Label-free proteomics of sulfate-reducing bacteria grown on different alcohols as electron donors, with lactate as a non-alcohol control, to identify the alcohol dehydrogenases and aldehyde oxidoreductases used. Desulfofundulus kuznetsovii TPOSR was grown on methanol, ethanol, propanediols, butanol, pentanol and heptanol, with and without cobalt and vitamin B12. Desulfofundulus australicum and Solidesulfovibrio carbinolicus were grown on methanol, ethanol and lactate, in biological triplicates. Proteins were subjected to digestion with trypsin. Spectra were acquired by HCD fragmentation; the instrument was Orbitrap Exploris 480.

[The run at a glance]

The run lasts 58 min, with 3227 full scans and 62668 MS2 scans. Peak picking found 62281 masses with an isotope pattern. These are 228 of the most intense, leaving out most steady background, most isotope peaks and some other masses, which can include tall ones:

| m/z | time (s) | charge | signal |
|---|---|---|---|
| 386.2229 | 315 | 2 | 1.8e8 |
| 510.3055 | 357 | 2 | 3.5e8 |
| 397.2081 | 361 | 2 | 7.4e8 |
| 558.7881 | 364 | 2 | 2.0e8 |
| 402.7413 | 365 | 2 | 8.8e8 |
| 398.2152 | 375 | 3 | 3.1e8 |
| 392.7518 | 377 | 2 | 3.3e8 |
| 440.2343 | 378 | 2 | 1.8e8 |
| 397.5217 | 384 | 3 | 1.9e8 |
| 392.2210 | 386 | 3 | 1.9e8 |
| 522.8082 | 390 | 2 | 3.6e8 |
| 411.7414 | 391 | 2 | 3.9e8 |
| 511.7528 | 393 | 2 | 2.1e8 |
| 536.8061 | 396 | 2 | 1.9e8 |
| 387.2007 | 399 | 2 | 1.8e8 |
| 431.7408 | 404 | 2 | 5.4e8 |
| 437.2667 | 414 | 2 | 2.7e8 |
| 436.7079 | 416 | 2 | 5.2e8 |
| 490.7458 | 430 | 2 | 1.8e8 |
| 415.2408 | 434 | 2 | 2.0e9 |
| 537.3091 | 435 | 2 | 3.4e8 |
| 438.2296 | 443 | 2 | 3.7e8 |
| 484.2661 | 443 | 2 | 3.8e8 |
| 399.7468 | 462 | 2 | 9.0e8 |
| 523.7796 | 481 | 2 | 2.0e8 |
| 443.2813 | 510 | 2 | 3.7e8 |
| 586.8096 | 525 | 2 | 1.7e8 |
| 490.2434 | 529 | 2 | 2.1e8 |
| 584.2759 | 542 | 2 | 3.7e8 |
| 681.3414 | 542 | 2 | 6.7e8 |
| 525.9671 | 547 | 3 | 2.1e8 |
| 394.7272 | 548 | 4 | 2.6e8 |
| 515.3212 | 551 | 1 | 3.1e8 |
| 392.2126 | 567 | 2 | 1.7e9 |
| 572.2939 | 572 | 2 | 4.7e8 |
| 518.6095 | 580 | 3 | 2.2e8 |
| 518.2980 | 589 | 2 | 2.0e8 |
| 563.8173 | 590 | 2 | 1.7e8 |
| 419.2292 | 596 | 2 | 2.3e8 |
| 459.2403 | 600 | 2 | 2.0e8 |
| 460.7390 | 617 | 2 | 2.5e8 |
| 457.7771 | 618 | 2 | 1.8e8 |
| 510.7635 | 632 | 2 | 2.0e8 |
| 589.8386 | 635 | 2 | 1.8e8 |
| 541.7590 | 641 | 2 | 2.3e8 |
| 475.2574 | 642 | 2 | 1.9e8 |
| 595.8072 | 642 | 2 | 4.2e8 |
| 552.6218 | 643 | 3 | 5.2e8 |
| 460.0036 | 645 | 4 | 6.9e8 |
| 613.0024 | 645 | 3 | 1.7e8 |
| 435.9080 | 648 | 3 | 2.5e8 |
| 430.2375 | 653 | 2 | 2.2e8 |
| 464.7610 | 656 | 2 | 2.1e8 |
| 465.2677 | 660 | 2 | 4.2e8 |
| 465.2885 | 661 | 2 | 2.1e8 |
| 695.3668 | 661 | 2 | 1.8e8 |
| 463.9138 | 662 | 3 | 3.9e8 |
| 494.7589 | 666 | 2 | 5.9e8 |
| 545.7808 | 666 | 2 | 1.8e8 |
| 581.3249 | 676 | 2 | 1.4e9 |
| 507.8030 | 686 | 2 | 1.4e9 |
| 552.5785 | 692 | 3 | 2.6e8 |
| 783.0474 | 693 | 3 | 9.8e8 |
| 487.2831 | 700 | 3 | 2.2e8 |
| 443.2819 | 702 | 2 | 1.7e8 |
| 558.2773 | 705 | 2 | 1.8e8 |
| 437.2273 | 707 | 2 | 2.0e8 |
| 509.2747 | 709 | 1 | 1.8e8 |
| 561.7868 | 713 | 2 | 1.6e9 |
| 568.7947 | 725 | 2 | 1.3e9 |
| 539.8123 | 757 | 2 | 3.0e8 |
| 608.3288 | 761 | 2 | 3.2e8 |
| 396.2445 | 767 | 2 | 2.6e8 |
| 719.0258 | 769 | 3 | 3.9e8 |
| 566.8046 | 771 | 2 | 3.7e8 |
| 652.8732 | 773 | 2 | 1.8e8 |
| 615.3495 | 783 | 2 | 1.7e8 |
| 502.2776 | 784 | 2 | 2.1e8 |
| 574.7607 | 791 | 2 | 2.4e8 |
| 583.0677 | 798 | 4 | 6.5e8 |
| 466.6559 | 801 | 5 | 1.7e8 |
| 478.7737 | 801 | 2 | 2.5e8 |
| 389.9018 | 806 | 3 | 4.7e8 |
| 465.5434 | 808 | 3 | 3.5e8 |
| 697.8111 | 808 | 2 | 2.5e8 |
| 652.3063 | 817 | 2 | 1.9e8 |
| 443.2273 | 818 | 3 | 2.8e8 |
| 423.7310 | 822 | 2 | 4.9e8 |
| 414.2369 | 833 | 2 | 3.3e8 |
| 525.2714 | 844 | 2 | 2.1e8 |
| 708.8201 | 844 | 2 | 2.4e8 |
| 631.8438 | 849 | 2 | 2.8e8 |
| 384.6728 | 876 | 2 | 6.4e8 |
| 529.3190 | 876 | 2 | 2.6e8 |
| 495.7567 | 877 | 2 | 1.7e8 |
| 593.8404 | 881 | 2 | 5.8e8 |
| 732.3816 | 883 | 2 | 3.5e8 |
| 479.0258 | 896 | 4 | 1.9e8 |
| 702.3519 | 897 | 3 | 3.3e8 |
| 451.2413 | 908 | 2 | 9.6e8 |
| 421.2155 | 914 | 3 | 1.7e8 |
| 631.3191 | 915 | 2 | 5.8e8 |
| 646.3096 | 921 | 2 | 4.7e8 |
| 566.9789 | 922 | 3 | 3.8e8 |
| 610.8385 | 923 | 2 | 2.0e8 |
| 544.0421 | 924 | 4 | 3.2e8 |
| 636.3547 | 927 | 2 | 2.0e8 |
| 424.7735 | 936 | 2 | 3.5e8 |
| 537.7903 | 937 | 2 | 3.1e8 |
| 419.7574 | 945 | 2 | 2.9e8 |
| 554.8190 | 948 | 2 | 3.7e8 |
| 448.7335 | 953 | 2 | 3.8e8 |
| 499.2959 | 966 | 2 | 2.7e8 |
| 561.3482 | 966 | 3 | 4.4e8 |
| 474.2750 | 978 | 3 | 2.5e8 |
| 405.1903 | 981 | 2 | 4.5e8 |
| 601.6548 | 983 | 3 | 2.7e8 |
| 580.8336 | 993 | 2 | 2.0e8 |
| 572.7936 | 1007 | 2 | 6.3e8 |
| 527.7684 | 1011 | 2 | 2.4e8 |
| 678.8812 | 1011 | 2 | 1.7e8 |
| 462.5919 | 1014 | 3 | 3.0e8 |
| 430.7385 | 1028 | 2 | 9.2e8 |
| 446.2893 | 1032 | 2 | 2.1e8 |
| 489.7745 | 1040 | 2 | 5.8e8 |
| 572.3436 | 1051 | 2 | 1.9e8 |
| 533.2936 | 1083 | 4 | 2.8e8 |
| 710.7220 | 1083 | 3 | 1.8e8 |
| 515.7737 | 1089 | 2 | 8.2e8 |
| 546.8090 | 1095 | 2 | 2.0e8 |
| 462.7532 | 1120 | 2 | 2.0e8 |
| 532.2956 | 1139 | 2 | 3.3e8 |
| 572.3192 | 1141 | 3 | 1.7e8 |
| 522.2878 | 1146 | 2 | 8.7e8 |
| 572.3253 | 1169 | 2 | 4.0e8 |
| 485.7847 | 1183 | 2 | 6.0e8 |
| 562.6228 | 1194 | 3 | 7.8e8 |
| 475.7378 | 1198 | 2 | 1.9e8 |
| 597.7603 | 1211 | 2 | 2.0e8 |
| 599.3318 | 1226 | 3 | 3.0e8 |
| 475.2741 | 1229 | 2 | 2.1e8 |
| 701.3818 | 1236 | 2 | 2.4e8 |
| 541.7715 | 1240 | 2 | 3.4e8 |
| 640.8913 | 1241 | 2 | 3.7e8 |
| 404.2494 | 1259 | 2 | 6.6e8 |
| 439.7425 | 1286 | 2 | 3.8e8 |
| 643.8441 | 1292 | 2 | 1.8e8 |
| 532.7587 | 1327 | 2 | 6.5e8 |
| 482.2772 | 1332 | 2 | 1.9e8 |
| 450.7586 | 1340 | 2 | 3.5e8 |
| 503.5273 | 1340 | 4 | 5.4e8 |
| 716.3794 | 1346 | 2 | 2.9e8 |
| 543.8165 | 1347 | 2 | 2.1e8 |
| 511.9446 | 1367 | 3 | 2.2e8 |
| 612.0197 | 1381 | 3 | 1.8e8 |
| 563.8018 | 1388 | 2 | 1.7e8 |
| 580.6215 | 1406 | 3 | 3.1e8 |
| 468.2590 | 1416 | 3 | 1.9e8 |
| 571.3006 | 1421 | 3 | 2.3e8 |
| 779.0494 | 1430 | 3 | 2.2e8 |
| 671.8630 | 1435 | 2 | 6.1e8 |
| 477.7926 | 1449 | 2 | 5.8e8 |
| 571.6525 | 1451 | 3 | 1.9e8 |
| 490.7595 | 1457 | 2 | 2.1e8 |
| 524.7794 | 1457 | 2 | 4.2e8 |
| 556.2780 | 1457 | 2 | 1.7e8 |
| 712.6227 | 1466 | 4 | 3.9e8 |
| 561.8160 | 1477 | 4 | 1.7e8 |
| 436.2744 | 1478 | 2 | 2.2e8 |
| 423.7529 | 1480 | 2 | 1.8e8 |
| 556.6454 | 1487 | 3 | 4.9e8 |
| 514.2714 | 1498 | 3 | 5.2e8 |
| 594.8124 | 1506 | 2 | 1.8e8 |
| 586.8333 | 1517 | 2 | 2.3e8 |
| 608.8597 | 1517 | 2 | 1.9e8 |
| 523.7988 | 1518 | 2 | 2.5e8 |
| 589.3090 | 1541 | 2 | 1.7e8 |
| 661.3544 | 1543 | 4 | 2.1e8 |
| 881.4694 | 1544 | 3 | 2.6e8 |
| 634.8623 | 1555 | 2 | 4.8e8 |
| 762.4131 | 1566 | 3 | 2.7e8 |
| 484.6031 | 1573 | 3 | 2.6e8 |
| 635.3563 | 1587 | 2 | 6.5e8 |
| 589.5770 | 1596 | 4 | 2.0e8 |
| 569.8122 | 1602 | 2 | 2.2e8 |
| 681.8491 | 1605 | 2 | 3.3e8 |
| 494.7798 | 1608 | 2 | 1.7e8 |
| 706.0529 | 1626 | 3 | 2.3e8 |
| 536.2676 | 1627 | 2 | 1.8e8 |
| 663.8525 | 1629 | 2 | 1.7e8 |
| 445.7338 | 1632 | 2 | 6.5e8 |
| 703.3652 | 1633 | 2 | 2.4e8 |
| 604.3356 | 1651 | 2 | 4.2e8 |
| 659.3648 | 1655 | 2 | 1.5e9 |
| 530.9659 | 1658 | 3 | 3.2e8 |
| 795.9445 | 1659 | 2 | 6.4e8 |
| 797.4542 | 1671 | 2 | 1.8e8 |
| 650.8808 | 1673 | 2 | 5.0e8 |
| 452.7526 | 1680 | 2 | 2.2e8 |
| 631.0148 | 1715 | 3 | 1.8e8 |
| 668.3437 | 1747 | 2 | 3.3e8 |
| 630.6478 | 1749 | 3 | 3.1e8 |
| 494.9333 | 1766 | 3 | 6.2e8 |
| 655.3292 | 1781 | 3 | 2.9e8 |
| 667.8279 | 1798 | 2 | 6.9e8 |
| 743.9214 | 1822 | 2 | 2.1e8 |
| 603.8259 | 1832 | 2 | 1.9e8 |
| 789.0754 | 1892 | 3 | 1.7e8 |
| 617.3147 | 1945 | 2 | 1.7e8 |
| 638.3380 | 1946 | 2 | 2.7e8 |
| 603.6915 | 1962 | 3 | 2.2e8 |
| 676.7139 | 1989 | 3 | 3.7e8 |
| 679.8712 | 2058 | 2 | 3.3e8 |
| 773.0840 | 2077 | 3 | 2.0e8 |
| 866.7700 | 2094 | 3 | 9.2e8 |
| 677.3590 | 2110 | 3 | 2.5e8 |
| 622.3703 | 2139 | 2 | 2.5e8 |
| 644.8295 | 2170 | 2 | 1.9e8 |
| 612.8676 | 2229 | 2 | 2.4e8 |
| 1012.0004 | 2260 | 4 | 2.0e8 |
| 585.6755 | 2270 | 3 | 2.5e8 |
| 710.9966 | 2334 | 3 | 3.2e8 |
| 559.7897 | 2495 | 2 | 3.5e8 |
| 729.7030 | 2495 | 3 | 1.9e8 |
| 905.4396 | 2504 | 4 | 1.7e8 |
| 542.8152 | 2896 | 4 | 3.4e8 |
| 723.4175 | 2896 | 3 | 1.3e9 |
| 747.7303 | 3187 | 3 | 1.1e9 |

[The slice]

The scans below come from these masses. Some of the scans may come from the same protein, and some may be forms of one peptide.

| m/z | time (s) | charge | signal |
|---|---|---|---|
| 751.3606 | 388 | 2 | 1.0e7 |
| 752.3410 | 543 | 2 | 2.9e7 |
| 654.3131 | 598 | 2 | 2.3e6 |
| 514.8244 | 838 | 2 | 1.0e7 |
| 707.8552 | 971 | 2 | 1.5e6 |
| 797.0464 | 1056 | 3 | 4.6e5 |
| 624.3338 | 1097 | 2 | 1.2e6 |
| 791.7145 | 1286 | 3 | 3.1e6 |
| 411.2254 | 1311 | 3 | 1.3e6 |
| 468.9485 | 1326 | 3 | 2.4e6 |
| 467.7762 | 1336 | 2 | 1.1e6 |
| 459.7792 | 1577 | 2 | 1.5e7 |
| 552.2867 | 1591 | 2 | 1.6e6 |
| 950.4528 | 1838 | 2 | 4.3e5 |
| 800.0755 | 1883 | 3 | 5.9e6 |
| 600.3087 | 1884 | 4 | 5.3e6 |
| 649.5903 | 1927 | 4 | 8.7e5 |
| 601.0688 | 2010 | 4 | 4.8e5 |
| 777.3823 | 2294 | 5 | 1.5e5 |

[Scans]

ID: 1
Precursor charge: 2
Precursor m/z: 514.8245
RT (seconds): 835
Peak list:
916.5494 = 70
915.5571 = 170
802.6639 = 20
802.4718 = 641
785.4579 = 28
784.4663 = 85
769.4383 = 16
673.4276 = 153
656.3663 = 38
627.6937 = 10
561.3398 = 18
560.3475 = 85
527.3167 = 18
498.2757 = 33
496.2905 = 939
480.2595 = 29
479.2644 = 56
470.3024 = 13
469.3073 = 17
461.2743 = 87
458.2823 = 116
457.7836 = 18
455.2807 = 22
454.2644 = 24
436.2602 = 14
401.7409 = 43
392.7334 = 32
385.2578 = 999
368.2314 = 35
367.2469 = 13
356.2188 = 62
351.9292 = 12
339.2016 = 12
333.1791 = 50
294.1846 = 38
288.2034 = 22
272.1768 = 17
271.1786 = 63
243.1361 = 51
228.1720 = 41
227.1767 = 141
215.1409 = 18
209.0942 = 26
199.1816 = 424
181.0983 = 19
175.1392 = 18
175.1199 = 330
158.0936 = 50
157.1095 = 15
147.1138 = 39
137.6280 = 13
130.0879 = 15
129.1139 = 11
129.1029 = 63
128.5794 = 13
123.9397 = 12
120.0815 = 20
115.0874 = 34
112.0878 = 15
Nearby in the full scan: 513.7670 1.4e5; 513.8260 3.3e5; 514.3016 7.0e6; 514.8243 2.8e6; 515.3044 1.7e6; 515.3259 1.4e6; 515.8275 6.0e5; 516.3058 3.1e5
Marked peaks: 129.1029 y1-H2O | 130.0879 y1-NH3 | 147.1138 y1 | 199.1816 a2 | 227.1767 b2 | 333.1791 y3 | 356.2188 b3 | 392.7334 y7-H2O²⁺ | 401.7409 y7²⁺ | 458.2823 y8²⁺ | 461.2743 y4 | 469.3073 b4 | 470.3024 int. ELVK | 560.3475 y5 | 673.4276 y6 | 784.4663 y7-H2O | 802.4718 y7 | 915.5571 y8
Rank 1: IIELVKGEK
Estimated confidence: 99%
From: Transcription termination/antitermination protein NusG (nusG, A0A4P6HJ88, Solidesulfovibrio carbinolicus)

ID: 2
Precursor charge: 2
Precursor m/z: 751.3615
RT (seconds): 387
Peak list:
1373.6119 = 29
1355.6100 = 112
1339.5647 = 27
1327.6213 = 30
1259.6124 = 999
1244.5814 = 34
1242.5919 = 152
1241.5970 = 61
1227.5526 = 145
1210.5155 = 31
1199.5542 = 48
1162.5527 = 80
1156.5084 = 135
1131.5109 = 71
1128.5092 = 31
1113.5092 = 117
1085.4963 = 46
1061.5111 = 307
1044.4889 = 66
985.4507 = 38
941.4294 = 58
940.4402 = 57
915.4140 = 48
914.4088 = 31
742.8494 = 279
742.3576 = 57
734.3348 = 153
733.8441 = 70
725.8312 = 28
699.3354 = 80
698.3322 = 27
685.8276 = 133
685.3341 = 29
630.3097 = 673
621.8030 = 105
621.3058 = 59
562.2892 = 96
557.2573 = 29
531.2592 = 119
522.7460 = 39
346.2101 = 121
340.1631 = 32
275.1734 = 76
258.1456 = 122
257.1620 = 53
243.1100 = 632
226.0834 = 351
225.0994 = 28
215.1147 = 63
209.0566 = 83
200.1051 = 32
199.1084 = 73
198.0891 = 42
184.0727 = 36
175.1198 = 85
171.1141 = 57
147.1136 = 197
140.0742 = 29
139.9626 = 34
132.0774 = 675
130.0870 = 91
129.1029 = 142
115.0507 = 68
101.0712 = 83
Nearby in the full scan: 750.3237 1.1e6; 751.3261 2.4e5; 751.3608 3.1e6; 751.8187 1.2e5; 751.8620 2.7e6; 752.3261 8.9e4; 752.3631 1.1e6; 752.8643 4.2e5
Marked peaks: 101.0712 Imm-Q | 129.1029 y1-H2O | 130.0870 y1-NH3 | 147.1136 y1 | 171.1141 int. PT-CO | 199.1084 int. PT | 200.1051 int. AQ | 215.1147 a2 | 225.0994 b2-H2O | 226.0834 b2-NH3 | 243.1100 b2 | 257.1620 y2-H2O | 258.1456 y2-NH3 | 275.1734 y2 | 340.1631 b3 | 346.2101 y3 | 522.7460 y9-NH3²⁺ | 531.2592 y9²⁺ | 562.2892 y5 | 621.3058 y11-H2O²⁺ | 630.3097 y11²⁺ | 685.3341 y12-H2O²⁺ | 685.8276 y12-NH3²⁺ | 698.3322 int. PTPMRD | 742.3576 precursor-H2O²⁺ | 742.8494 precursor-NH3²⁺ | 940.4402 b8 | 1044.4889 y9-NH3 | 1061.5111 y9 | 1156.5084 b10 | 1162.5527 y10 | 1199.5542 a11 | 1210.5155 b11-NH3 | 1227.5526 b11 | 1241.5970 y11-H2O | 1242.5919 y11-NH3 | 1259.6124 y11 | 1327.6213 a12 | 1355.6100 b12
Rank 1: NQPTPMRDSEAQK
Estimated confidence: 99%
From: Transcription termination/antitermination protein NusG (nusG, A0A4P6HJ88, Solidesulfovibrio carbinolicus)

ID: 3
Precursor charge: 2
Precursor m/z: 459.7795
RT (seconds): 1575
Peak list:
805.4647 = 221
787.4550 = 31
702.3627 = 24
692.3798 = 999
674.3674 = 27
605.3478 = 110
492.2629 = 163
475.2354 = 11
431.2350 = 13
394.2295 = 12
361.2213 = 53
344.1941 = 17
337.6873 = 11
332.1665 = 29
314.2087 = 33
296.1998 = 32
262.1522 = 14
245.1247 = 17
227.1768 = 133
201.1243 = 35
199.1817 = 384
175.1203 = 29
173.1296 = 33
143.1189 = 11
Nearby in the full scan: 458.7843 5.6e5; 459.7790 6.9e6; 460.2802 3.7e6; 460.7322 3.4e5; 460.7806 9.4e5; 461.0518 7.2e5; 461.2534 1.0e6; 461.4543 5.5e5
Marked peaks: 173.1296 int. LS-CO | 175.1203 y1 | 199.1817 a2 | 201.1243 int. LS | 227.1768 b2 | 245.1247 y2-NH3 | 262.1522 y2 | 296.1998 b3-H2O | 314.2087 b3 | 332.1665 int. SLM | 337.6873 y6-H2O²⁺ | 344.1941 y3-NH3 | 361.2213 y3 | 394.2295 y7-H2O²⁺ | 431.2350 int. SLMV | 475.2354 y4-NH3 | 492.2629 y4 | 605.3478 y5 | 674.3674 y6-H2O | 692.3798 y6 | 787.4550 y7-H2O | 805.4647 y7
Rank 1: ILSLMVSR
Estimated confidence: 99%
From: Transcription termination/antitermination protein NusG (nusG, A0A4P6HJ88, Solidesulfovibrio carbinolicus)

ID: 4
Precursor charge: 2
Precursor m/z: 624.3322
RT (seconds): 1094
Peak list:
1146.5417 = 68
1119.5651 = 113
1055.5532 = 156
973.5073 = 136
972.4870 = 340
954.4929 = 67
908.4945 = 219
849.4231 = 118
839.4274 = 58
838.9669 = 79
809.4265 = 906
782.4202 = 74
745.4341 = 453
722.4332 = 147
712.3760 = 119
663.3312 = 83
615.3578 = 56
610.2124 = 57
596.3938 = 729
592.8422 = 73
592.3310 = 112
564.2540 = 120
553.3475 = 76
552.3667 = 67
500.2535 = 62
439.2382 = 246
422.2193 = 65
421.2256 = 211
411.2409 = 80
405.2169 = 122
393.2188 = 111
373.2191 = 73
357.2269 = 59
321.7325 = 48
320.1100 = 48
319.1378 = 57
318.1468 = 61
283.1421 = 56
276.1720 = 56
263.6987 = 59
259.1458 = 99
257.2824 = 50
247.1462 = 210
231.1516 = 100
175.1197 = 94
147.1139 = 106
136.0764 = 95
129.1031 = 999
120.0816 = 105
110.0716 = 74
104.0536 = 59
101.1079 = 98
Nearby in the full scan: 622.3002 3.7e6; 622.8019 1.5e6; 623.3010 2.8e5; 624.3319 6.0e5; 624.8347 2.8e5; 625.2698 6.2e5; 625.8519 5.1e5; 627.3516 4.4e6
Marked peaks: 101.1079 a1 | 104.0536 Imm-M | 120.0816 Imm-F | 129.1031 y1-H2O | 136.0764 Imm-Y | 147.1139 y1 | 259.1458 b2-NH3 | 276.1720 b2 | 318.1468 int. YPG | 373.2191 y7-CH4SO²⁺ | 393.2188 y3 | 405.2169 y7²⁺ | 411.2409 a3 | 421.2256 b3-H2O | 439.2382 b3 | 564.2540 int. PGYVM[Oxidation] | 592.3310 precursor-CH4SO²⁺ | 712.3760 y6 | 809.4265 y7 | 908.4945 y8-CH4SO | 972.4870 y8 | 1119.5651 y9
Rank 1: KFYPGYVM[Oxidation]VK
Estimated confidence: 99%
From: Transcription termination/antitermination protein NusG (nusG, A0A4P6HJ88, Solidesulfovibrio carbinolicus)

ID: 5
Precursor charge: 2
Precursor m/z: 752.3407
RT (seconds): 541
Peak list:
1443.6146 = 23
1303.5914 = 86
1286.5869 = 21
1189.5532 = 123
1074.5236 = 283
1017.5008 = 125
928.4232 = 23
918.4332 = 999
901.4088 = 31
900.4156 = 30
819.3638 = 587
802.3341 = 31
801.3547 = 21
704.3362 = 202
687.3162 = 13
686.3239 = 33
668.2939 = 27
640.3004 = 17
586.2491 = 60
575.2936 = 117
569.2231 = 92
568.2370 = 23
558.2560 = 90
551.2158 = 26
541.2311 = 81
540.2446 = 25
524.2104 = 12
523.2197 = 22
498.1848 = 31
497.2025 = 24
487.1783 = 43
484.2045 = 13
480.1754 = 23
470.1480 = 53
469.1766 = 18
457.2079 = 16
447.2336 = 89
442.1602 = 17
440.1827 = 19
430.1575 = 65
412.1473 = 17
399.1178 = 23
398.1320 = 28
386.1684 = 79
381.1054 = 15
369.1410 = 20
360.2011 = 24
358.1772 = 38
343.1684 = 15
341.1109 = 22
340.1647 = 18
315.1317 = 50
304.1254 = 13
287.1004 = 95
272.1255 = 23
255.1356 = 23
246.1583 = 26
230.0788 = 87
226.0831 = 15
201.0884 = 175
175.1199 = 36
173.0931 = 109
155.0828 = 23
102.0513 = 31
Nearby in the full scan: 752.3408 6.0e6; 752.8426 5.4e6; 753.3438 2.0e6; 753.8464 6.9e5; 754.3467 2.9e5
Marked peaks: 173.0931 a2 | 175.1199 y1 | 201.0884 b2 | 230.0788 int. ND | 246.1583 y2 | 272.1255 int. DGV | 287.1004 int. NDG | 315.1317 b3 | 360.2011 y3 | 386.1684 int. NDGV | 412.1473 b4-H2O | 430.1575 b4 | 447.2336 y4 | 487.1783 b5 | 558.2560 a6 | 568.2370 b6-H2O | 569.2231 b6-NH3 | 575.2936 y5 | 586.2491 b6 | 668.2939 b7-NH3 | 686.3239 y6-H2O | 687.3162 y6-NH3 | 704.3362 y6 | 801.3547 y7-H2O | 802.3341 y7-NH3 | 819.3638 y7 | 900.4156 y8-H2O | 901.4088 y8-NH3 | 918.4332 y8 | 1017.5008 y9 | 1074.5236 y10 | 1189.5532 y11 | 1303.5914 y12
Rank 1: AENDGVVDEQSNAR
Estimated confidence: 99%
From: Transcription termination/antitermination protein NusG (nusG, A0A4P6HJ88, Solidesulfovibrio carbinolicus)

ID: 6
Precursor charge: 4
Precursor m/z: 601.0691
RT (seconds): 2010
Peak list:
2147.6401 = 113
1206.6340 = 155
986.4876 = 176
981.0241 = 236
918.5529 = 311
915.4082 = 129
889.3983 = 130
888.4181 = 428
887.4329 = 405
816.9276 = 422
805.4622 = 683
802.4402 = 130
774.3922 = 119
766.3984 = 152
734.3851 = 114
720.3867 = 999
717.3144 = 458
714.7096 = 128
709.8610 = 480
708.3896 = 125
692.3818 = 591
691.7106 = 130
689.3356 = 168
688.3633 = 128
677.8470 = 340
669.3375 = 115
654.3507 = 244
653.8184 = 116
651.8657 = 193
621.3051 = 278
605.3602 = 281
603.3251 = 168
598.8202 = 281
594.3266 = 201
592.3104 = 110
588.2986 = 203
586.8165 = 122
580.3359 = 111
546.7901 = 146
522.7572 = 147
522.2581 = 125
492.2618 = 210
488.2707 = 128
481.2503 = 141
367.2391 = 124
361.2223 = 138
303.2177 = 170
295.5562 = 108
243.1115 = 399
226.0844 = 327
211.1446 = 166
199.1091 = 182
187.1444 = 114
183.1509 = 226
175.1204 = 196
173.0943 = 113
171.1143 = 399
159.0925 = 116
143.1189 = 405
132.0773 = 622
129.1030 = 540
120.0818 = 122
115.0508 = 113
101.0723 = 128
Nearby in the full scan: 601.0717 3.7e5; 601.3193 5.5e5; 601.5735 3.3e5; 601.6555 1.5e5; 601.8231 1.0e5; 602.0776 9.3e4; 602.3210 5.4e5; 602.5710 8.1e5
Compared with scan 3, this peptide measures about 1482.70 Da heavier. The peaks in common include scan 3's y1, y3, y4, y6 and y7.
Marked peaks: 101.0723 Imm-Q | 175.1204 y1 | 226.0844 b2-NH3 | 243.1115 b2 | 361.2223 y3 | 492.2618 y4 | 654.3507 y17³⁺ | 692.3818 y6 | 720.3867 y19³⁺ | 805.4622 y7 | 918.5529 y8 | 981.0241 y17²⁺
Rank 1: NQPTPMRDSEAQKILSLMVSR
Estimated confidence: 90%
From: Transcription termination/antitermination protein NusG (nusG, A0A4P6HJ88, Solidesulfovibrio carbinolicus)

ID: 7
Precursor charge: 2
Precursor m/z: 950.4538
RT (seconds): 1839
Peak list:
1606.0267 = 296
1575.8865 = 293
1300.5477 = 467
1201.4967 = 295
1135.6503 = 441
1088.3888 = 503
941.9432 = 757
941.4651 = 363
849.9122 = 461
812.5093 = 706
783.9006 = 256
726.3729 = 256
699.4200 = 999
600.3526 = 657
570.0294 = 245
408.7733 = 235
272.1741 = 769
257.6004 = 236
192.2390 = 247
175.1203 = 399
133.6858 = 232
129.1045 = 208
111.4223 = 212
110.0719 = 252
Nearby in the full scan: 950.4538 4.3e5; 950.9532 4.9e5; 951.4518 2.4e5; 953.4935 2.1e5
Marked peaks: 110.0719 Imm-H | 175.1203 y1 | 272.1741 y2 | 600.3526 y5 | 699.4200 y6 | 726.3729 y12²⁺ | 783.9006 y13²⁺ | 812.5093 y7 | 941.4651 precursor-H2O²⁺ | 941.9432 precursor-NH3²⁺ | 1088.3888 b9 | 1135.6503 y9 | 1201.4967 b10 | 1300.5477 b11
Rank 1: MAMDDNSWHLVQSIPR
Estimated confidence: 99%
From: Transcription termination/antitermination protein NusG (nusG, A0A4P6HJ88, Solidesulfovibrio carbinolicus)

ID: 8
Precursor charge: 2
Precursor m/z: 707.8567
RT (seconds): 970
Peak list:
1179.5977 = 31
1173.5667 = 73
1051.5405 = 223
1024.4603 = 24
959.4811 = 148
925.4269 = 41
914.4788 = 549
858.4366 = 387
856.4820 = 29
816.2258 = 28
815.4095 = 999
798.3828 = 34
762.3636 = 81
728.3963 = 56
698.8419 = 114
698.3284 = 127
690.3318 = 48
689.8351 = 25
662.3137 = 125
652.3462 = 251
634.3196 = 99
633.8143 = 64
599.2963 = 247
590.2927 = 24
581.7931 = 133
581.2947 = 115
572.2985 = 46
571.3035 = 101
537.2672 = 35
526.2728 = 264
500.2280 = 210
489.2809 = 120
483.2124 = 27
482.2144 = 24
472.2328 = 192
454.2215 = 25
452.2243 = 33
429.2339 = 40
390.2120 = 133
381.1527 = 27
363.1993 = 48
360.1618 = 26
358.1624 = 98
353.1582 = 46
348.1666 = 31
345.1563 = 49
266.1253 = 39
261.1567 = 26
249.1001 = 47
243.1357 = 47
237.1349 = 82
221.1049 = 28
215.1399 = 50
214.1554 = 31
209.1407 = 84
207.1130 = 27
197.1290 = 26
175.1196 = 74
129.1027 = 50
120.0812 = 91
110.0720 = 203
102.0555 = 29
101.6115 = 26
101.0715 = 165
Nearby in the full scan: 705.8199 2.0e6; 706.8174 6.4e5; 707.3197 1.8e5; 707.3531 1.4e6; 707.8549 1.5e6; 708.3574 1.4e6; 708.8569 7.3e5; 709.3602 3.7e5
Marked peaks: 101.0715 Imm-Q | 110.0720 Imm-H | 120.0812 Imm-F | 175.1196 y1 | 207.1130 a2 | 209.1407 int. HV-CO | 237.1349 int. HV | 266.1253 int. QH | 345.1563 b3-H2O | 353.1582 int. SQH | 390.2120 y4 | 452.2243 int. SQHV | 472.2328 a4 | 482.2144 b4-H2O | 489.2809 y5 | 500.2280 b4 | 526.2728 y9²⁺ | 571.3035 a5 | 581.2947 y10-H2O²⁺ | 581.7931 y10-NH3²⁺ | 599.2963 b5 | 633.8143 y11²⁺ | 634.3196 y11²⁺ isotope | 652.3462 y6 | 698.8419 precursor-NH3²⁺ | 762.3636 b6 | 798.3828 y7-NH3 | 815.4095 y7 | 914.4788 y8 | 925.4269 b7 | 1051.5405 y9 | 1179.5977 y10
Rank 1: FSQHVYYVGASR picked at isotope +1
Estimated confidence: 99%
From: [Fe-S]-binding protein (C3Y92_16350, A0A4P6HPM2, Solidesulfovibrio carbinolicus)

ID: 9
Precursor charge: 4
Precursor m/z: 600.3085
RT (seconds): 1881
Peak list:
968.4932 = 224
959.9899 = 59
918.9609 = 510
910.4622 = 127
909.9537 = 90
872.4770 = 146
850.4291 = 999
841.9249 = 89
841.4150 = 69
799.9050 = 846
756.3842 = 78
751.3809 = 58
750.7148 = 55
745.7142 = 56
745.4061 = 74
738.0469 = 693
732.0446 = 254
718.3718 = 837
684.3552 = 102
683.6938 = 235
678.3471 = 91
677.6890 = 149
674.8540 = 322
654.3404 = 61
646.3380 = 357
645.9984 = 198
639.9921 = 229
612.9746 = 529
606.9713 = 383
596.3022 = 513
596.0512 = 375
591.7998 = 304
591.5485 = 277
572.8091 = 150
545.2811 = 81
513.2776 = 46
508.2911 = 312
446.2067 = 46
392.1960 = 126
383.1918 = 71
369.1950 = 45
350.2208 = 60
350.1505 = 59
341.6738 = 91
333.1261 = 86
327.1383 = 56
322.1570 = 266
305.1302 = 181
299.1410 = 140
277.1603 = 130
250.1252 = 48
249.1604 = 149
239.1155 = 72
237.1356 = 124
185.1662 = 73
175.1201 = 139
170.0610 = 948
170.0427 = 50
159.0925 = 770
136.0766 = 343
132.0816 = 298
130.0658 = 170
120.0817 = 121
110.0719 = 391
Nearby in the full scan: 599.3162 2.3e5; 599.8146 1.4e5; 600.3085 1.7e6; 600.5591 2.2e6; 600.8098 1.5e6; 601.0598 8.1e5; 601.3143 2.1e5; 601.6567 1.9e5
Marked peaks: 110.0719 Imm-H | 120.0817 Imm-F | 136.0766 Imm-Y | 159.0925 Imm-W | 175.1201 y1 | 237.1356 int. VH | 239.1155 int. HT | 322.1570 a2 | 350.1505 b2 | 350.2208 int. IVH | 508.2911 y8²⁺ | 513.2776 int. RVEQ | 572.8091 y9²⁺ | 596.0512 precursor-NH3⁴⁺ | 596.3022 precursor-NH3⁴⁺ isotope | 612.9746 y15³⁺ | 645.9984 y16³⁺ | 646.3380 y16³⁺ isotope | 674.8540 y11²⁺ | 683.6938 y17³⁺ | 718.3718 y12²⁺ | 738.0469 y18³⁺ | 799.9050 y13²⁺ | 850.4291 y14²⁺ | 909.9537 y15-H2O²⁺ | 910.4622 y15-H2O²⁺ isotope | 918.9609 y15²⁺ | 968.4932 y16²⁺
Rank 1: WYIVHTYSGFENRVEQTLR
Estimated confidence: 99%
From: Transcription termination/antitermination protein NusG (nusG, A0A4P6HJ88, Solidesulfovibrio carbinolicus)

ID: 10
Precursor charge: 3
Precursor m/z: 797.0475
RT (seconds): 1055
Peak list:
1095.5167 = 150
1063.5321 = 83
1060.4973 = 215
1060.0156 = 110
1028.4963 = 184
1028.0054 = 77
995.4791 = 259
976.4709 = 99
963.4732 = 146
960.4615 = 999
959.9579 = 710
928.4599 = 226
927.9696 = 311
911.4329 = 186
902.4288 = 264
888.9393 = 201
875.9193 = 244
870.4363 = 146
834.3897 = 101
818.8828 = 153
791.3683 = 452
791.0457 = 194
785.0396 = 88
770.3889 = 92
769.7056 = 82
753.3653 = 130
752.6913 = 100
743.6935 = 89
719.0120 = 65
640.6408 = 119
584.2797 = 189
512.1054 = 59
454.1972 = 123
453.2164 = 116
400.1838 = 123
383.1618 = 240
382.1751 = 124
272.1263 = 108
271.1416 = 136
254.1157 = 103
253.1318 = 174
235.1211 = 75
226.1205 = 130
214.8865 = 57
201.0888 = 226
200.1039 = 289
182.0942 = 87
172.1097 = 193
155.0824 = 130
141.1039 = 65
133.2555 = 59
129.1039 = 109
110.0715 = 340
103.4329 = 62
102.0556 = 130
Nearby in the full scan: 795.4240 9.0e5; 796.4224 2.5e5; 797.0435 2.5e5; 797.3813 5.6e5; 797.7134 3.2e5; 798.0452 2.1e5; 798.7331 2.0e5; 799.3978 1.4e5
Marked peaks: 102.0556 Imm-E | 110.0715 Imm-H | 172.1097 a2 | 182.0942 b2-H2O | 200.1039 b2 | 201.0888 int. AE | 235.1211 y2-H2O | 253.1318 y2 | 254.1157 b3-NH3 | 271.1416 b3 | 272.1263 int. AAE | 382.1751 y3 | 383.1618 b4-NH3 | 400.1838 b4 | 453.2164 b5-H2O | 454.1972 b5-NH3 | 791.0457 precursor-H2O³⁺ | 791.3683 precursor-NH3³⁺ | 875.9193 y16²⁺ | 902.4288 y17-H2O²⁺ | 911.4329 y17²⁺ | 959.9579 y18²⁺ | 960.4615 y18²⁺ isotope | 963.4732 y19-CH4SO²⁺ | 995.4791 y19²⁺ | 1060.4973 b21-NH3²⁺ | 1095.5167 y21²⁺
Rank 1: QAAEAPAPEAARPADATLM[Oxidation]EEHP
Estimated confidence: 90%
From: [Fe-S]-binding protein (C3Y92_16350, A0A4P6HPM2, Solidesulfovibrio carbinolicus)

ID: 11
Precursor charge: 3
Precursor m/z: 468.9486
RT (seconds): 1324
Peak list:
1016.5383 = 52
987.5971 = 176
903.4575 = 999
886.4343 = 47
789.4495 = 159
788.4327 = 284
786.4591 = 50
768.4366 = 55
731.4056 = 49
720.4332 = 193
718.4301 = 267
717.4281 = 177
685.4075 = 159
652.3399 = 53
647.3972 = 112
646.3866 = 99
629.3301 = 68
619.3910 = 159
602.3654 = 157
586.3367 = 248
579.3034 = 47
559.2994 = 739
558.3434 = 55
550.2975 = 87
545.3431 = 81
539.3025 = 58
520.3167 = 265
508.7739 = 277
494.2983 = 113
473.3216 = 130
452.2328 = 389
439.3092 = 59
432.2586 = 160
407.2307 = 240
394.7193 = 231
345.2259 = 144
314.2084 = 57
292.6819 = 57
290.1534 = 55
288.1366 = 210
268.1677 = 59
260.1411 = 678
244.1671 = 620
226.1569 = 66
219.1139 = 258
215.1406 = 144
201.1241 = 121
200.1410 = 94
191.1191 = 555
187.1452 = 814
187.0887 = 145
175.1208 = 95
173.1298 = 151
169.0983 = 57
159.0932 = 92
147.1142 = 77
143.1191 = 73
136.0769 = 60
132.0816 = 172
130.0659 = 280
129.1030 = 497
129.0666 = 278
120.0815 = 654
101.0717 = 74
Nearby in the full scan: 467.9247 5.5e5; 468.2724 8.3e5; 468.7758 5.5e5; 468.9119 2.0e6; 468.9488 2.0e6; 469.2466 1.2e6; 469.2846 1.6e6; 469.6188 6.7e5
Marked peaks: 120.0815 Imm-F | 129.1030 y1-H2O | 136.0769 Imm-Y | 147.1142 y1 | 191.1191 a2 | 219.1139 b2 | 226.1569 y2-H2O | 244.1671 y2 | 268.1677 int. PAV | 290.1534 b3 | 314.2084 int. TVI | 407.2307 y3 | 494.2983 y9²⁺ | 520.3167 y4 | 558.3434 y10²⁺ | 586.3367 b6 | 602.3654 y5-NH3 | 619.3910 y5 | 685.4075 b7 | 720.4332 y6 | 768.4366 b8-H2O | 786.4591 b8 | 987.5971 y9
Rank 1: AFAKPAVTVIYPK
Estimated confidence: 99%
From: [Fe-S]-binding protein (C3Y92_16350, A0A4P6HPM2, Solidesulfovibrio carbinolicus)
Probably co-isolated: TWTIDGEEKGLR (3+), giving 175.1208 y1 | 288.1366 b2 | 345.2259 y3 | 473.3216 y4 | 731.4056 y6 | 788.4327 y7 | 903.4575 y8 | 1016.5383 y9

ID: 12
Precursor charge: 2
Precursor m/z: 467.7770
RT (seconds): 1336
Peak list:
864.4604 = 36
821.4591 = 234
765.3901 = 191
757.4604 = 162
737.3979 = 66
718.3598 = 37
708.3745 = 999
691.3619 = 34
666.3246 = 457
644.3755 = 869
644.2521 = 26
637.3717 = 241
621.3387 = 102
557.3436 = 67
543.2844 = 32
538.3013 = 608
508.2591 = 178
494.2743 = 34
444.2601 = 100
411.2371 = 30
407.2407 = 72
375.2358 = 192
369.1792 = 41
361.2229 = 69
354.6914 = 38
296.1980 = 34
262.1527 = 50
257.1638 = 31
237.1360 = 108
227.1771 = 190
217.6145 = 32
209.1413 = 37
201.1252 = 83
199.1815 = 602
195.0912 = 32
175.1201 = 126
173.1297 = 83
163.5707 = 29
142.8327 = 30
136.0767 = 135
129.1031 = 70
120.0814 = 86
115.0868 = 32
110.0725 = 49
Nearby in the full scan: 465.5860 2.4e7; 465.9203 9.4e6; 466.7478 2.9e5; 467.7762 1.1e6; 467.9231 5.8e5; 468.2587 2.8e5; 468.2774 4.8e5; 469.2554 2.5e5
Against scan 3, this peptide measures about 16.00 Da heavier. Shared peaks include that scan's b2, y1, y2 and y3. Shifted by that mass: scan 3's y4 to 508.2591, y5 to 621.3387, y6 to 708.3745, y7 to 821.4591.
Marked peaks: 175.1201 y1 | 199.1815 a2 | 227.1771 b2 | 262.1527 y2 | 296.1980 b3-H2O | 354.6914 y6²⁺ | 361.2229 y3 | 411.2371 y7²⁺ | 444.2601 y4-CH4SO | 508.2591 y4 | 557.3436 y5-CH4SO | 621.3387 y5 | 644.3755 y6-CH4SO | 708.3745 y6 | 757.4604 y7-CH4SO | 821.4591 y7
Rank 1: ILSLM[Oxidation]VSR
Estimated confidence: 99%
From: Transcription termination/antitermination protein NusG (nusG, A0A4P6HJ88, Solidesulfovibrio carbinolicus)
Probably co-isolated: HVGLSGDVVYTVR (3+), giving 237.1360 b2 | 375.2358 y3 | 407.2407 b4 | 494.2743 b5 | 538.3013 y4 | 637.3717 y5 | 666.3246 b7 | 765.3901 b8 | 864.4604 b9

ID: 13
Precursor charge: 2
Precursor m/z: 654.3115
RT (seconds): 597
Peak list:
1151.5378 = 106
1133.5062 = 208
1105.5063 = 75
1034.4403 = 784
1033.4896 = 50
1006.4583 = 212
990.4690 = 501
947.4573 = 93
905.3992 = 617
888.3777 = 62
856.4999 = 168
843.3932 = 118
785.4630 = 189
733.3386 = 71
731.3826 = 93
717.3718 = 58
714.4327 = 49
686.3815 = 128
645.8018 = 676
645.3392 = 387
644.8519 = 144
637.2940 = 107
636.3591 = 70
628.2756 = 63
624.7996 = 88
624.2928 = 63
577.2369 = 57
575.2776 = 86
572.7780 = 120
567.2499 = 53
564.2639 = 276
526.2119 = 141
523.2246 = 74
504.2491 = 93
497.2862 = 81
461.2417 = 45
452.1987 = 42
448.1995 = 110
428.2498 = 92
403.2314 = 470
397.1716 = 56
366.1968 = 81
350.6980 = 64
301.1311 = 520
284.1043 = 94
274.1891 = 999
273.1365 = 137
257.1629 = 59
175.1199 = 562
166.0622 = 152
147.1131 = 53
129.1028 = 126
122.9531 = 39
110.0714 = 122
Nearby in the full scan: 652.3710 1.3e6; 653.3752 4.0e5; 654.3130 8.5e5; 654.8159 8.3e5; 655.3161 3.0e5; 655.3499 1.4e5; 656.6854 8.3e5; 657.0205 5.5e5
Marked peaks: 110.0714 Imm-H | 175.1199 y1 | 257.1629 y2-NH3 | 273.1365 a2 | 274.1891 y2 | 301.1311 b2 | 366.1968 y6²⁺ | 403.2314 y3 | 448.1995 b3 | 504.2491 y8²⁺ | 564.2639 y9-NH3²⁺ | 567.2499 b9²⁺ | 572.7780 y9²⁺ | 575.2776 y5 | 577.2369 b4 | 645.8018 precursor-NH3²⁺ | 731.3826 y6 | 733.3386 b5 | 843.3932 y7-NH3 | 888.3777 b7-NH3 | 905.3992 b7 | 990.4690 y8-NH3 | 1034.4403 b8 | 1105.5063 a9 | 1133.5062 b9
Rank 1: YHFERGDEVR
Estimated confidence: 99%
From: Transcription termination/antitermination protein NusG (nusG, A0A4P6HJ88, Solidesulfovibrio carbinolicus)
Probably co-isolated: EGQHAAAIAANVR (2+), giving 523.2246 b5 | 714.4327 y7 | 785.4630 y8 | 856.4999 y9

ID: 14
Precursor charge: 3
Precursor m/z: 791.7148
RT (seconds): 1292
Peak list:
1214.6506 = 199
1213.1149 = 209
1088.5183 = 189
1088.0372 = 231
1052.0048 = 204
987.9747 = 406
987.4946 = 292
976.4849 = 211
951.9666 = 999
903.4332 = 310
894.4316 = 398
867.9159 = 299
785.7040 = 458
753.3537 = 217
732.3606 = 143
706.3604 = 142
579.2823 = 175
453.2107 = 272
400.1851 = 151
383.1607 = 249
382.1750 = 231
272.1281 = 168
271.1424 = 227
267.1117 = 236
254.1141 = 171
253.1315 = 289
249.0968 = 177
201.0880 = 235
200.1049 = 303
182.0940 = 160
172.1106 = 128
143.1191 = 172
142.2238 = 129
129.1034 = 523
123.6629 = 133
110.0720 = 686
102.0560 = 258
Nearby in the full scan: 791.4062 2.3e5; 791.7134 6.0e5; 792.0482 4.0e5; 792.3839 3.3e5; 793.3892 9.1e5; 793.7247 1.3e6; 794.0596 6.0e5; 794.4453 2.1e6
Relative to scan 10, this peptide measures about 16.00 Da lighter. Recurring here: scan 10's b2, b3, b4, y2 and y3. Shifted by that mass, divided by the ion's charge: scan 10's y16²⁺ to 867.9159, y17²⁺ to 903.4332, y18²⁺ to 951.9666.
Marked peaks: 102.0560 Imm-E | 110.0720 Imm-H | 172.1106 a2 | 182.0940 b2-H2O | 200.1049 b2 | 201.0880 int. AE | 253.1315 y2 | 254.1141 b3-NH3 | 267.1117 int. EH | 271.1424 b3 | 272.1281 int. AAE | 382.1750 y3 | 383.1607 b4-NH3 | 400.1851 b4 | 453.2107 b5-H2O | 785.7040 precursor-H2O³⁺ | 867.9159 y16²⁺ | 894.4316 y17-H2O²⁺ | 903.4332 y17²⁺ | 951.9666 y18²⁺ | 987.9747 b20-NH3²⁺ | 1052.0048 y20²⁺
Rank 1: QAAEAPAPEAARPADATLMEEHP
Estimated confidence: 90%
From: [Fe-S]-binding protein (C3Y92_16350, A0A4P6HPM2, Solidesulfovibrio carbinolicus)

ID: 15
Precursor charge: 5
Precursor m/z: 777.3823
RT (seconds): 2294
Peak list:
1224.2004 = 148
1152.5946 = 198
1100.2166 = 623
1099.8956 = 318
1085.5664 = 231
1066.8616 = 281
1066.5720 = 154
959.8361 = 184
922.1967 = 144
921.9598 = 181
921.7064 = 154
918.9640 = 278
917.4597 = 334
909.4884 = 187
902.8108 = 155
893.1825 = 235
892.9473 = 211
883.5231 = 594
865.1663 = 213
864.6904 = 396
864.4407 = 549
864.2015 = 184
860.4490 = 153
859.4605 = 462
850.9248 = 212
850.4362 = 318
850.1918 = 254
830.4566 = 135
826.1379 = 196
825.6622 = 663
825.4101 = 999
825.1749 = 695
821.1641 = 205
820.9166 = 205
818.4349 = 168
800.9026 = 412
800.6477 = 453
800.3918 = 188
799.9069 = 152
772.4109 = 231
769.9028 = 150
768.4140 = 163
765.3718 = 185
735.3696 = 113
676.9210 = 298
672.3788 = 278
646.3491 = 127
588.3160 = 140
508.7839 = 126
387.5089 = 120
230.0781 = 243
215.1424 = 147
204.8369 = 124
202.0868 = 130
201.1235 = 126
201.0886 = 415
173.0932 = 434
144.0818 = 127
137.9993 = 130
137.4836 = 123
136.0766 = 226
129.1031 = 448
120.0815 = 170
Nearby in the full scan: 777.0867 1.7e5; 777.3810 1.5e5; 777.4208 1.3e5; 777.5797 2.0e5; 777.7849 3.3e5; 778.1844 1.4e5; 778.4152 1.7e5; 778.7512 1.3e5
Relative to scan 9, the neutral mass is about 1484.67 Da heavier. Shared peaks include scan 9's y13²⁺, y14²⁺ and y15²⁺.
Marked peaks: 120.0815 Imm-F | 136.0766 Imm-Y | 173.0932 a2 | 201.0886 b2 | 799.9069 y13²⁺ | 850.4362 y14²⁺ | 883.5231 y7-H2O | 918.9640 y15²⁺ | 1066.8616 y26³⁺ | 1099.8956 y27³⁺
Rank 1: AENDGVVDEQSNARWYIVHTYSGFENRVEQTLR
Estimated confidence: 60%
From: Transcription termination/antitermination protein NusG (nusG, A0A4P6HJ88, Solidesulfovibrio carbinolicus), if the peptide is right

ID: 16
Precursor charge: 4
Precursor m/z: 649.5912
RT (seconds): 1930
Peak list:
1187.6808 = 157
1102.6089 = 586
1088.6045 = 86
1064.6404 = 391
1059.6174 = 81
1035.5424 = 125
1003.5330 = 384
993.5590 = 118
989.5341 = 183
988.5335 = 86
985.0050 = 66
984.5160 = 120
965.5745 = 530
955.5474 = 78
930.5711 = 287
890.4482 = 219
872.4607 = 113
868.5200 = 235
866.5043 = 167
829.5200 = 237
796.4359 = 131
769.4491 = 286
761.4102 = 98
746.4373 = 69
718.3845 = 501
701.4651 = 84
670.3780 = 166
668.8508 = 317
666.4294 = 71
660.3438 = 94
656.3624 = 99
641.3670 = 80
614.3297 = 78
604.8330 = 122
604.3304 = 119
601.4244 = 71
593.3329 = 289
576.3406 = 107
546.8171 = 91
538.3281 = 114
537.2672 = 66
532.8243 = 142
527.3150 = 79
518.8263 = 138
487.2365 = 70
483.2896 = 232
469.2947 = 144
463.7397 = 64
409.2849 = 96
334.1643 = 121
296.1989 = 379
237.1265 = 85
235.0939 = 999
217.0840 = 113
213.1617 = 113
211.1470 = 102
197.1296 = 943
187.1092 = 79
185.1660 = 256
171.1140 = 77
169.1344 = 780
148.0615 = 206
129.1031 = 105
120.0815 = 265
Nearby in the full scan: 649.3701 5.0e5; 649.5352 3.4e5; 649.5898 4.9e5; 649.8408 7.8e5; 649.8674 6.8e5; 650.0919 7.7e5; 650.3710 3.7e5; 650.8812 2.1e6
Marked peaks: 120.0815 Imm-F | 185.1660 a2 | 213.1617 b2 | 546.8171 y9²⁺ | 601.4244 y5 | 604.3304 y10²⁺ | 604.8330 y10²⁺ isotope | 660.3438 y11-NH3²⁺ | 668.8508 y11²⁺ | 718.3845 y12²⁺ | 796.4359 y14²⁺ | 890.4482 b9 | 993.5590 y8
Rank 1: VIDGPFGGFNGVVEDVNYDKGKLR
Estimated confidence: 90%
From: Transcription termination/antitermination protein NusG (nusG, A0A4P6HJ88, Solidesulfovibrio carbinolicus)

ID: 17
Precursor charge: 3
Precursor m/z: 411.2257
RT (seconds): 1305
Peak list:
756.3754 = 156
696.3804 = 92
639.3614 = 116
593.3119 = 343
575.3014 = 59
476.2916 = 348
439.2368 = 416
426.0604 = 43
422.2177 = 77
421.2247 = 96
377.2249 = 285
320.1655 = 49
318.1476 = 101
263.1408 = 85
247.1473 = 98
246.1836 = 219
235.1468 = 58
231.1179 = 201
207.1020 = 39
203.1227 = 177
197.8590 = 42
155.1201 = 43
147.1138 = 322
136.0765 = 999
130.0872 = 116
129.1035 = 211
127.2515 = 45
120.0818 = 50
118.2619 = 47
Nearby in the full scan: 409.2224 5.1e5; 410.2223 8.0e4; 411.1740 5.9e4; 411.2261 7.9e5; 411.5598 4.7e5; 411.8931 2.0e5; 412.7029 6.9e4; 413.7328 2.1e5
Against scan 4, this peptide measures about 15.99 Da lighter. Shared peaks include scan 4's b3 and y1. Shifted by that mass: scan 4's y3 to 377.2249, y6 to 696.3804.
Marked peaks: 120.0818 Imm-F | 129.1035 y1-H2O | 130.0872 y1-NH3 | 136.0765 Imm-Y | 147.1138 y1 | 203.1227 int. VM-CO | 231.1179 int. VM | 235.1468 int. YV-CO | 246.1836 y2 | 263.1408 int. YV | 318.1476 int. YPG | 320.1655 int. GYV | 377.2249 y3 | 421.2247 b3-H2O | 439.2368 b3 | 476.2916 y4 | 575.3014 b5-H2O | 593.3119 b5 | 639.3614 y5 | 696.3804 y6 | 756.3754 b6
Rank 1: KFYPGYVMVK
Estimated confidence: 99%
From: Transcription termination/antitermination protein NusG (nusG, A0A4P6HJ88, Solidesulfovibrio carbinolicus)

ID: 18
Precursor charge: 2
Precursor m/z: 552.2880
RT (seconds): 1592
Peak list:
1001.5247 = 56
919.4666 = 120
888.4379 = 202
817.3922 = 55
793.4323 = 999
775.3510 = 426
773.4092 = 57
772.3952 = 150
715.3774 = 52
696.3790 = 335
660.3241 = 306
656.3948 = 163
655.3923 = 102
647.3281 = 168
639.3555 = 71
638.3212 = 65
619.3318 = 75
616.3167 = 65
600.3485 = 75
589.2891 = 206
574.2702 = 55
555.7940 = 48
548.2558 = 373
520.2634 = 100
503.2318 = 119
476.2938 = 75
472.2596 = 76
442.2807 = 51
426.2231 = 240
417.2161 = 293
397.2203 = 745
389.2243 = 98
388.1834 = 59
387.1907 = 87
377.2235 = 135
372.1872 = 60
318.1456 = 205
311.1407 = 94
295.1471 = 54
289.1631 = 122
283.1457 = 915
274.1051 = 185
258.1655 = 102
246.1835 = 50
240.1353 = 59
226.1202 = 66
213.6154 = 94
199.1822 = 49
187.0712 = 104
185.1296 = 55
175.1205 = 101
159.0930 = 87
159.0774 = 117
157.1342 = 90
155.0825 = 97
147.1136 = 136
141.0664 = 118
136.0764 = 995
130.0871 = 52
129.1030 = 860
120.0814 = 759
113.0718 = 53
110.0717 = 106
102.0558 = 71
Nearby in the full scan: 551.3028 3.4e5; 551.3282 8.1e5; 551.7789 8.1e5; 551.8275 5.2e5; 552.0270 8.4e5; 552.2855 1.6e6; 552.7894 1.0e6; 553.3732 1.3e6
Relative to scan 17, the neutral mass is about 128.09 Da lighter. Shared peaks include that scan's y1, y2, y3, y4, y5 and y6. Shifted by that mass: scan 17's b3 to 311.1407 (b2 here).
Marked peaks: 120.0814 Imm-F | 129.1030 y1-H2O | 130.0871 y1-NH3 | 136.0764 Imm-Y | 147.1136 y1 | 155.0825 int. PG | 246.1835 y2 | 283.1457 a2 | 311.1407 b2 | 318.1456 int. YPG | 377.2235 y3 | 397.2203 y7²⁺ | 417.2161 int. PGYV | 476.2938 y4 | 548.2558 int. PGYVM | 639.3555 y5 | 647.3281 int. PGYVMV | 696.3790 y6 | 793.4323 y7
Rank 1: FYPGYVMVK
Estimated confidence: 99%
From: Transcription termination/antitermination protein NusG (nusG, A0A4P6HJ88, Solidesulfovibrio carbinolicus)
Probably co-isolated: GEKGMADKLSGELLDAYHNR (4+), giving 175.1205 y1 | 187.0712 b2 | 289.1631 y2 | 372.1872 b4 | 426.2231 y3 | 503.2318 b5 | 574.2702 b6 | 589.2891 y4 | 660.3241 y5 | 775.3510 y6 | 817.3922 b8 | 888.4379 y7 | 1001.5247 y8

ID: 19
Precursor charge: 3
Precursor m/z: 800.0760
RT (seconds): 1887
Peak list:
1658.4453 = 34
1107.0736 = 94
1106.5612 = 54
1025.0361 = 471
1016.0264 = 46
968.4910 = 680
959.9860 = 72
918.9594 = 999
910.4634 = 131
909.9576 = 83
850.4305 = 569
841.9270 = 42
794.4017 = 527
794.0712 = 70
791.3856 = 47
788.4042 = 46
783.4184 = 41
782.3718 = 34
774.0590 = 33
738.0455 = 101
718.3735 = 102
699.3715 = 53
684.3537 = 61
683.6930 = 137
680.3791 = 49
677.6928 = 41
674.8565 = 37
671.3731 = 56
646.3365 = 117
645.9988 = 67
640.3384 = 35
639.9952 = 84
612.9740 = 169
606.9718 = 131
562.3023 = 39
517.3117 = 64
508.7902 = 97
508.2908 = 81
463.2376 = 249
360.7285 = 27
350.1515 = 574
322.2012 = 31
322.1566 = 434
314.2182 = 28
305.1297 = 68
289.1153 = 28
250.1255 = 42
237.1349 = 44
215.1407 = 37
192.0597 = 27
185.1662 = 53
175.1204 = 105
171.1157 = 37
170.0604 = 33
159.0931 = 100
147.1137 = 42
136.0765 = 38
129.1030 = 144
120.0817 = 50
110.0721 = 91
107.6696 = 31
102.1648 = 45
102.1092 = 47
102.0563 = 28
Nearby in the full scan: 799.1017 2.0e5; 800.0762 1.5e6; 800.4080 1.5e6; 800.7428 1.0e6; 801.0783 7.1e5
Same neutral mass as scan 9, at another charge and at about the same time. The peaks in common include that scan's y11²⁺, y12²⁺, y14²⁺, y15²⁺, y16²⁺, y16³⁺, y17³⁺ and y18³⁺.
Marked peaks: 102.0563 Imm-E | 110.0721 Imm-H | 120.0817 Imm-F | 136.0765 Imm-Y | 159.0931 Imm-W | 175.1204 y1 | 215.1407 int. TL | 237.1349 int. VH | 322.1566 a2 | 350.1515 b2 | 463.2376 b3 | 508.2908 y8²⁺ | 508.7902 y8²⁺ isotope | 517.3117 y4 | 562.3023 b4 | 645.9988 y16³⁺ | 646.3365 y10²⁺ | 671.3731 a5 | 674.8565 y11²⁺ | 683.6930 y17³⁺ | 699.3715 b5 | 718.3735 y12²⁺ | 738.0455 y18³⁺ | 791.3856 y13-NH3²⁺ | 794.0712 precursor-H2O³⁺ | 794.4017 precursor-NH3³⁺ | 841.9270 y14-NH3²⁺ | 850.4305 y14²⁺ | 909.9576 y15-H2O²⁺ | 910.4634 y15-H2O²⁺ isotope | 918.9594 y15²⁺ | 959.9860 y16-NH3²⁺ | 968.4910 y16²⁺ | 1016.0264 y17-H2O²⁺ | 1025.0361 y17²⁺ | 1106.5612 y18²⁺
Rank 1: WYIVHTYSGFENRVEQTLR
Estimated confidence: 99%
From: Transcription termination/antitermination protein NusG (nusG, A0A4P6HJ88, Solidesulfovibrio carbinolicus)

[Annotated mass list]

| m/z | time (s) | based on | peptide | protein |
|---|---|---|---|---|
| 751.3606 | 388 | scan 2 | NQPTPMRDSEAQK | nusG |
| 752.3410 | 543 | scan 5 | AENDGVVDEQSNAR | nusG |
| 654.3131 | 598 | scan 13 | YHFERGDEVR | nusG |
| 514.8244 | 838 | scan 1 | IIELVKGEK | nusG |
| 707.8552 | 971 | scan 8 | FSQHVYYVGASR picked at isotope +1 | [Fe-S]-binding protein (A0A4P6HPM2) |
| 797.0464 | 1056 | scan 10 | QAAEAPAPEAARPADATLM[Oxidation]EEHP | [Fe-S]-binding protein (A0A4P6HPM2) |
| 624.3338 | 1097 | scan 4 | KFYPGYVM[Oxidation]VK | nusG |
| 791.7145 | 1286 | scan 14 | QAAEAPAPEAARPADATLMEEHP | [Fe-S]-binding protein (A0A4P6HPM2) |
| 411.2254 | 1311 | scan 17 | KFYPGYVMVK | nusG |
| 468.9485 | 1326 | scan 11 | AFAKPAVTVIYPK | [Fe-S]-binding protein (A0A4P6HPM2) |
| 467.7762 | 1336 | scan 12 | ILSLM[Oxidation]VSR | nusG |
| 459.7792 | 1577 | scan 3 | ILSLMVSR | nusG |
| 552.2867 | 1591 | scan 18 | FYPGYVMVK | nusG |
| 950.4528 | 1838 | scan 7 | MAMDDNSWHLVQSIPR | nusG |
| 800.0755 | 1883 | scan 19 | WYIVHTYSGFENRVEQTLR | nusG |
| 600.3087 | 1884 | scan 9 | WYIVHTYSGFENRVEQTLR | nusG |
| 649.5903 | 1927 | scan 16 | VIDGPFGGFNGVVEDVNYDKGKLR | nusG |
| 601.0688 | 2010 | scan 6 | NQPTPMRDSEAQKILSLMVSR | nusG |
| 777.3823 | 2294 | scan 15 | AENDGVVDEQSNARWYIVHTYSGFENRVEQTLR (uncertain) | nusG, if the peptide is right |

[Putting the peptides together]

- Scans 1, 2, 3, 4, 5, 6, 7, 9, 12, 13, 16, 17, 18 and 19: 11 peptides of Transcription termination/antitermination protein NusG (nusG, A0A4P6HJ88, Solidesulfovibrio carbinolicus). These scans cover residues 2-34, 56-64, 70-95, 104-124 and 132-165 of its 187 residues. Scan 15 may belong here too.
- Scans 8, 10, 11 and 14: 3 peptides of [Fe-S]-binding protein (C3Y92_16350, A0A4P6HPM2, Solidesulfovibrio carbinolicus). These scans cover residues 27-39, 150-161 and 175-197 of its 197 residues.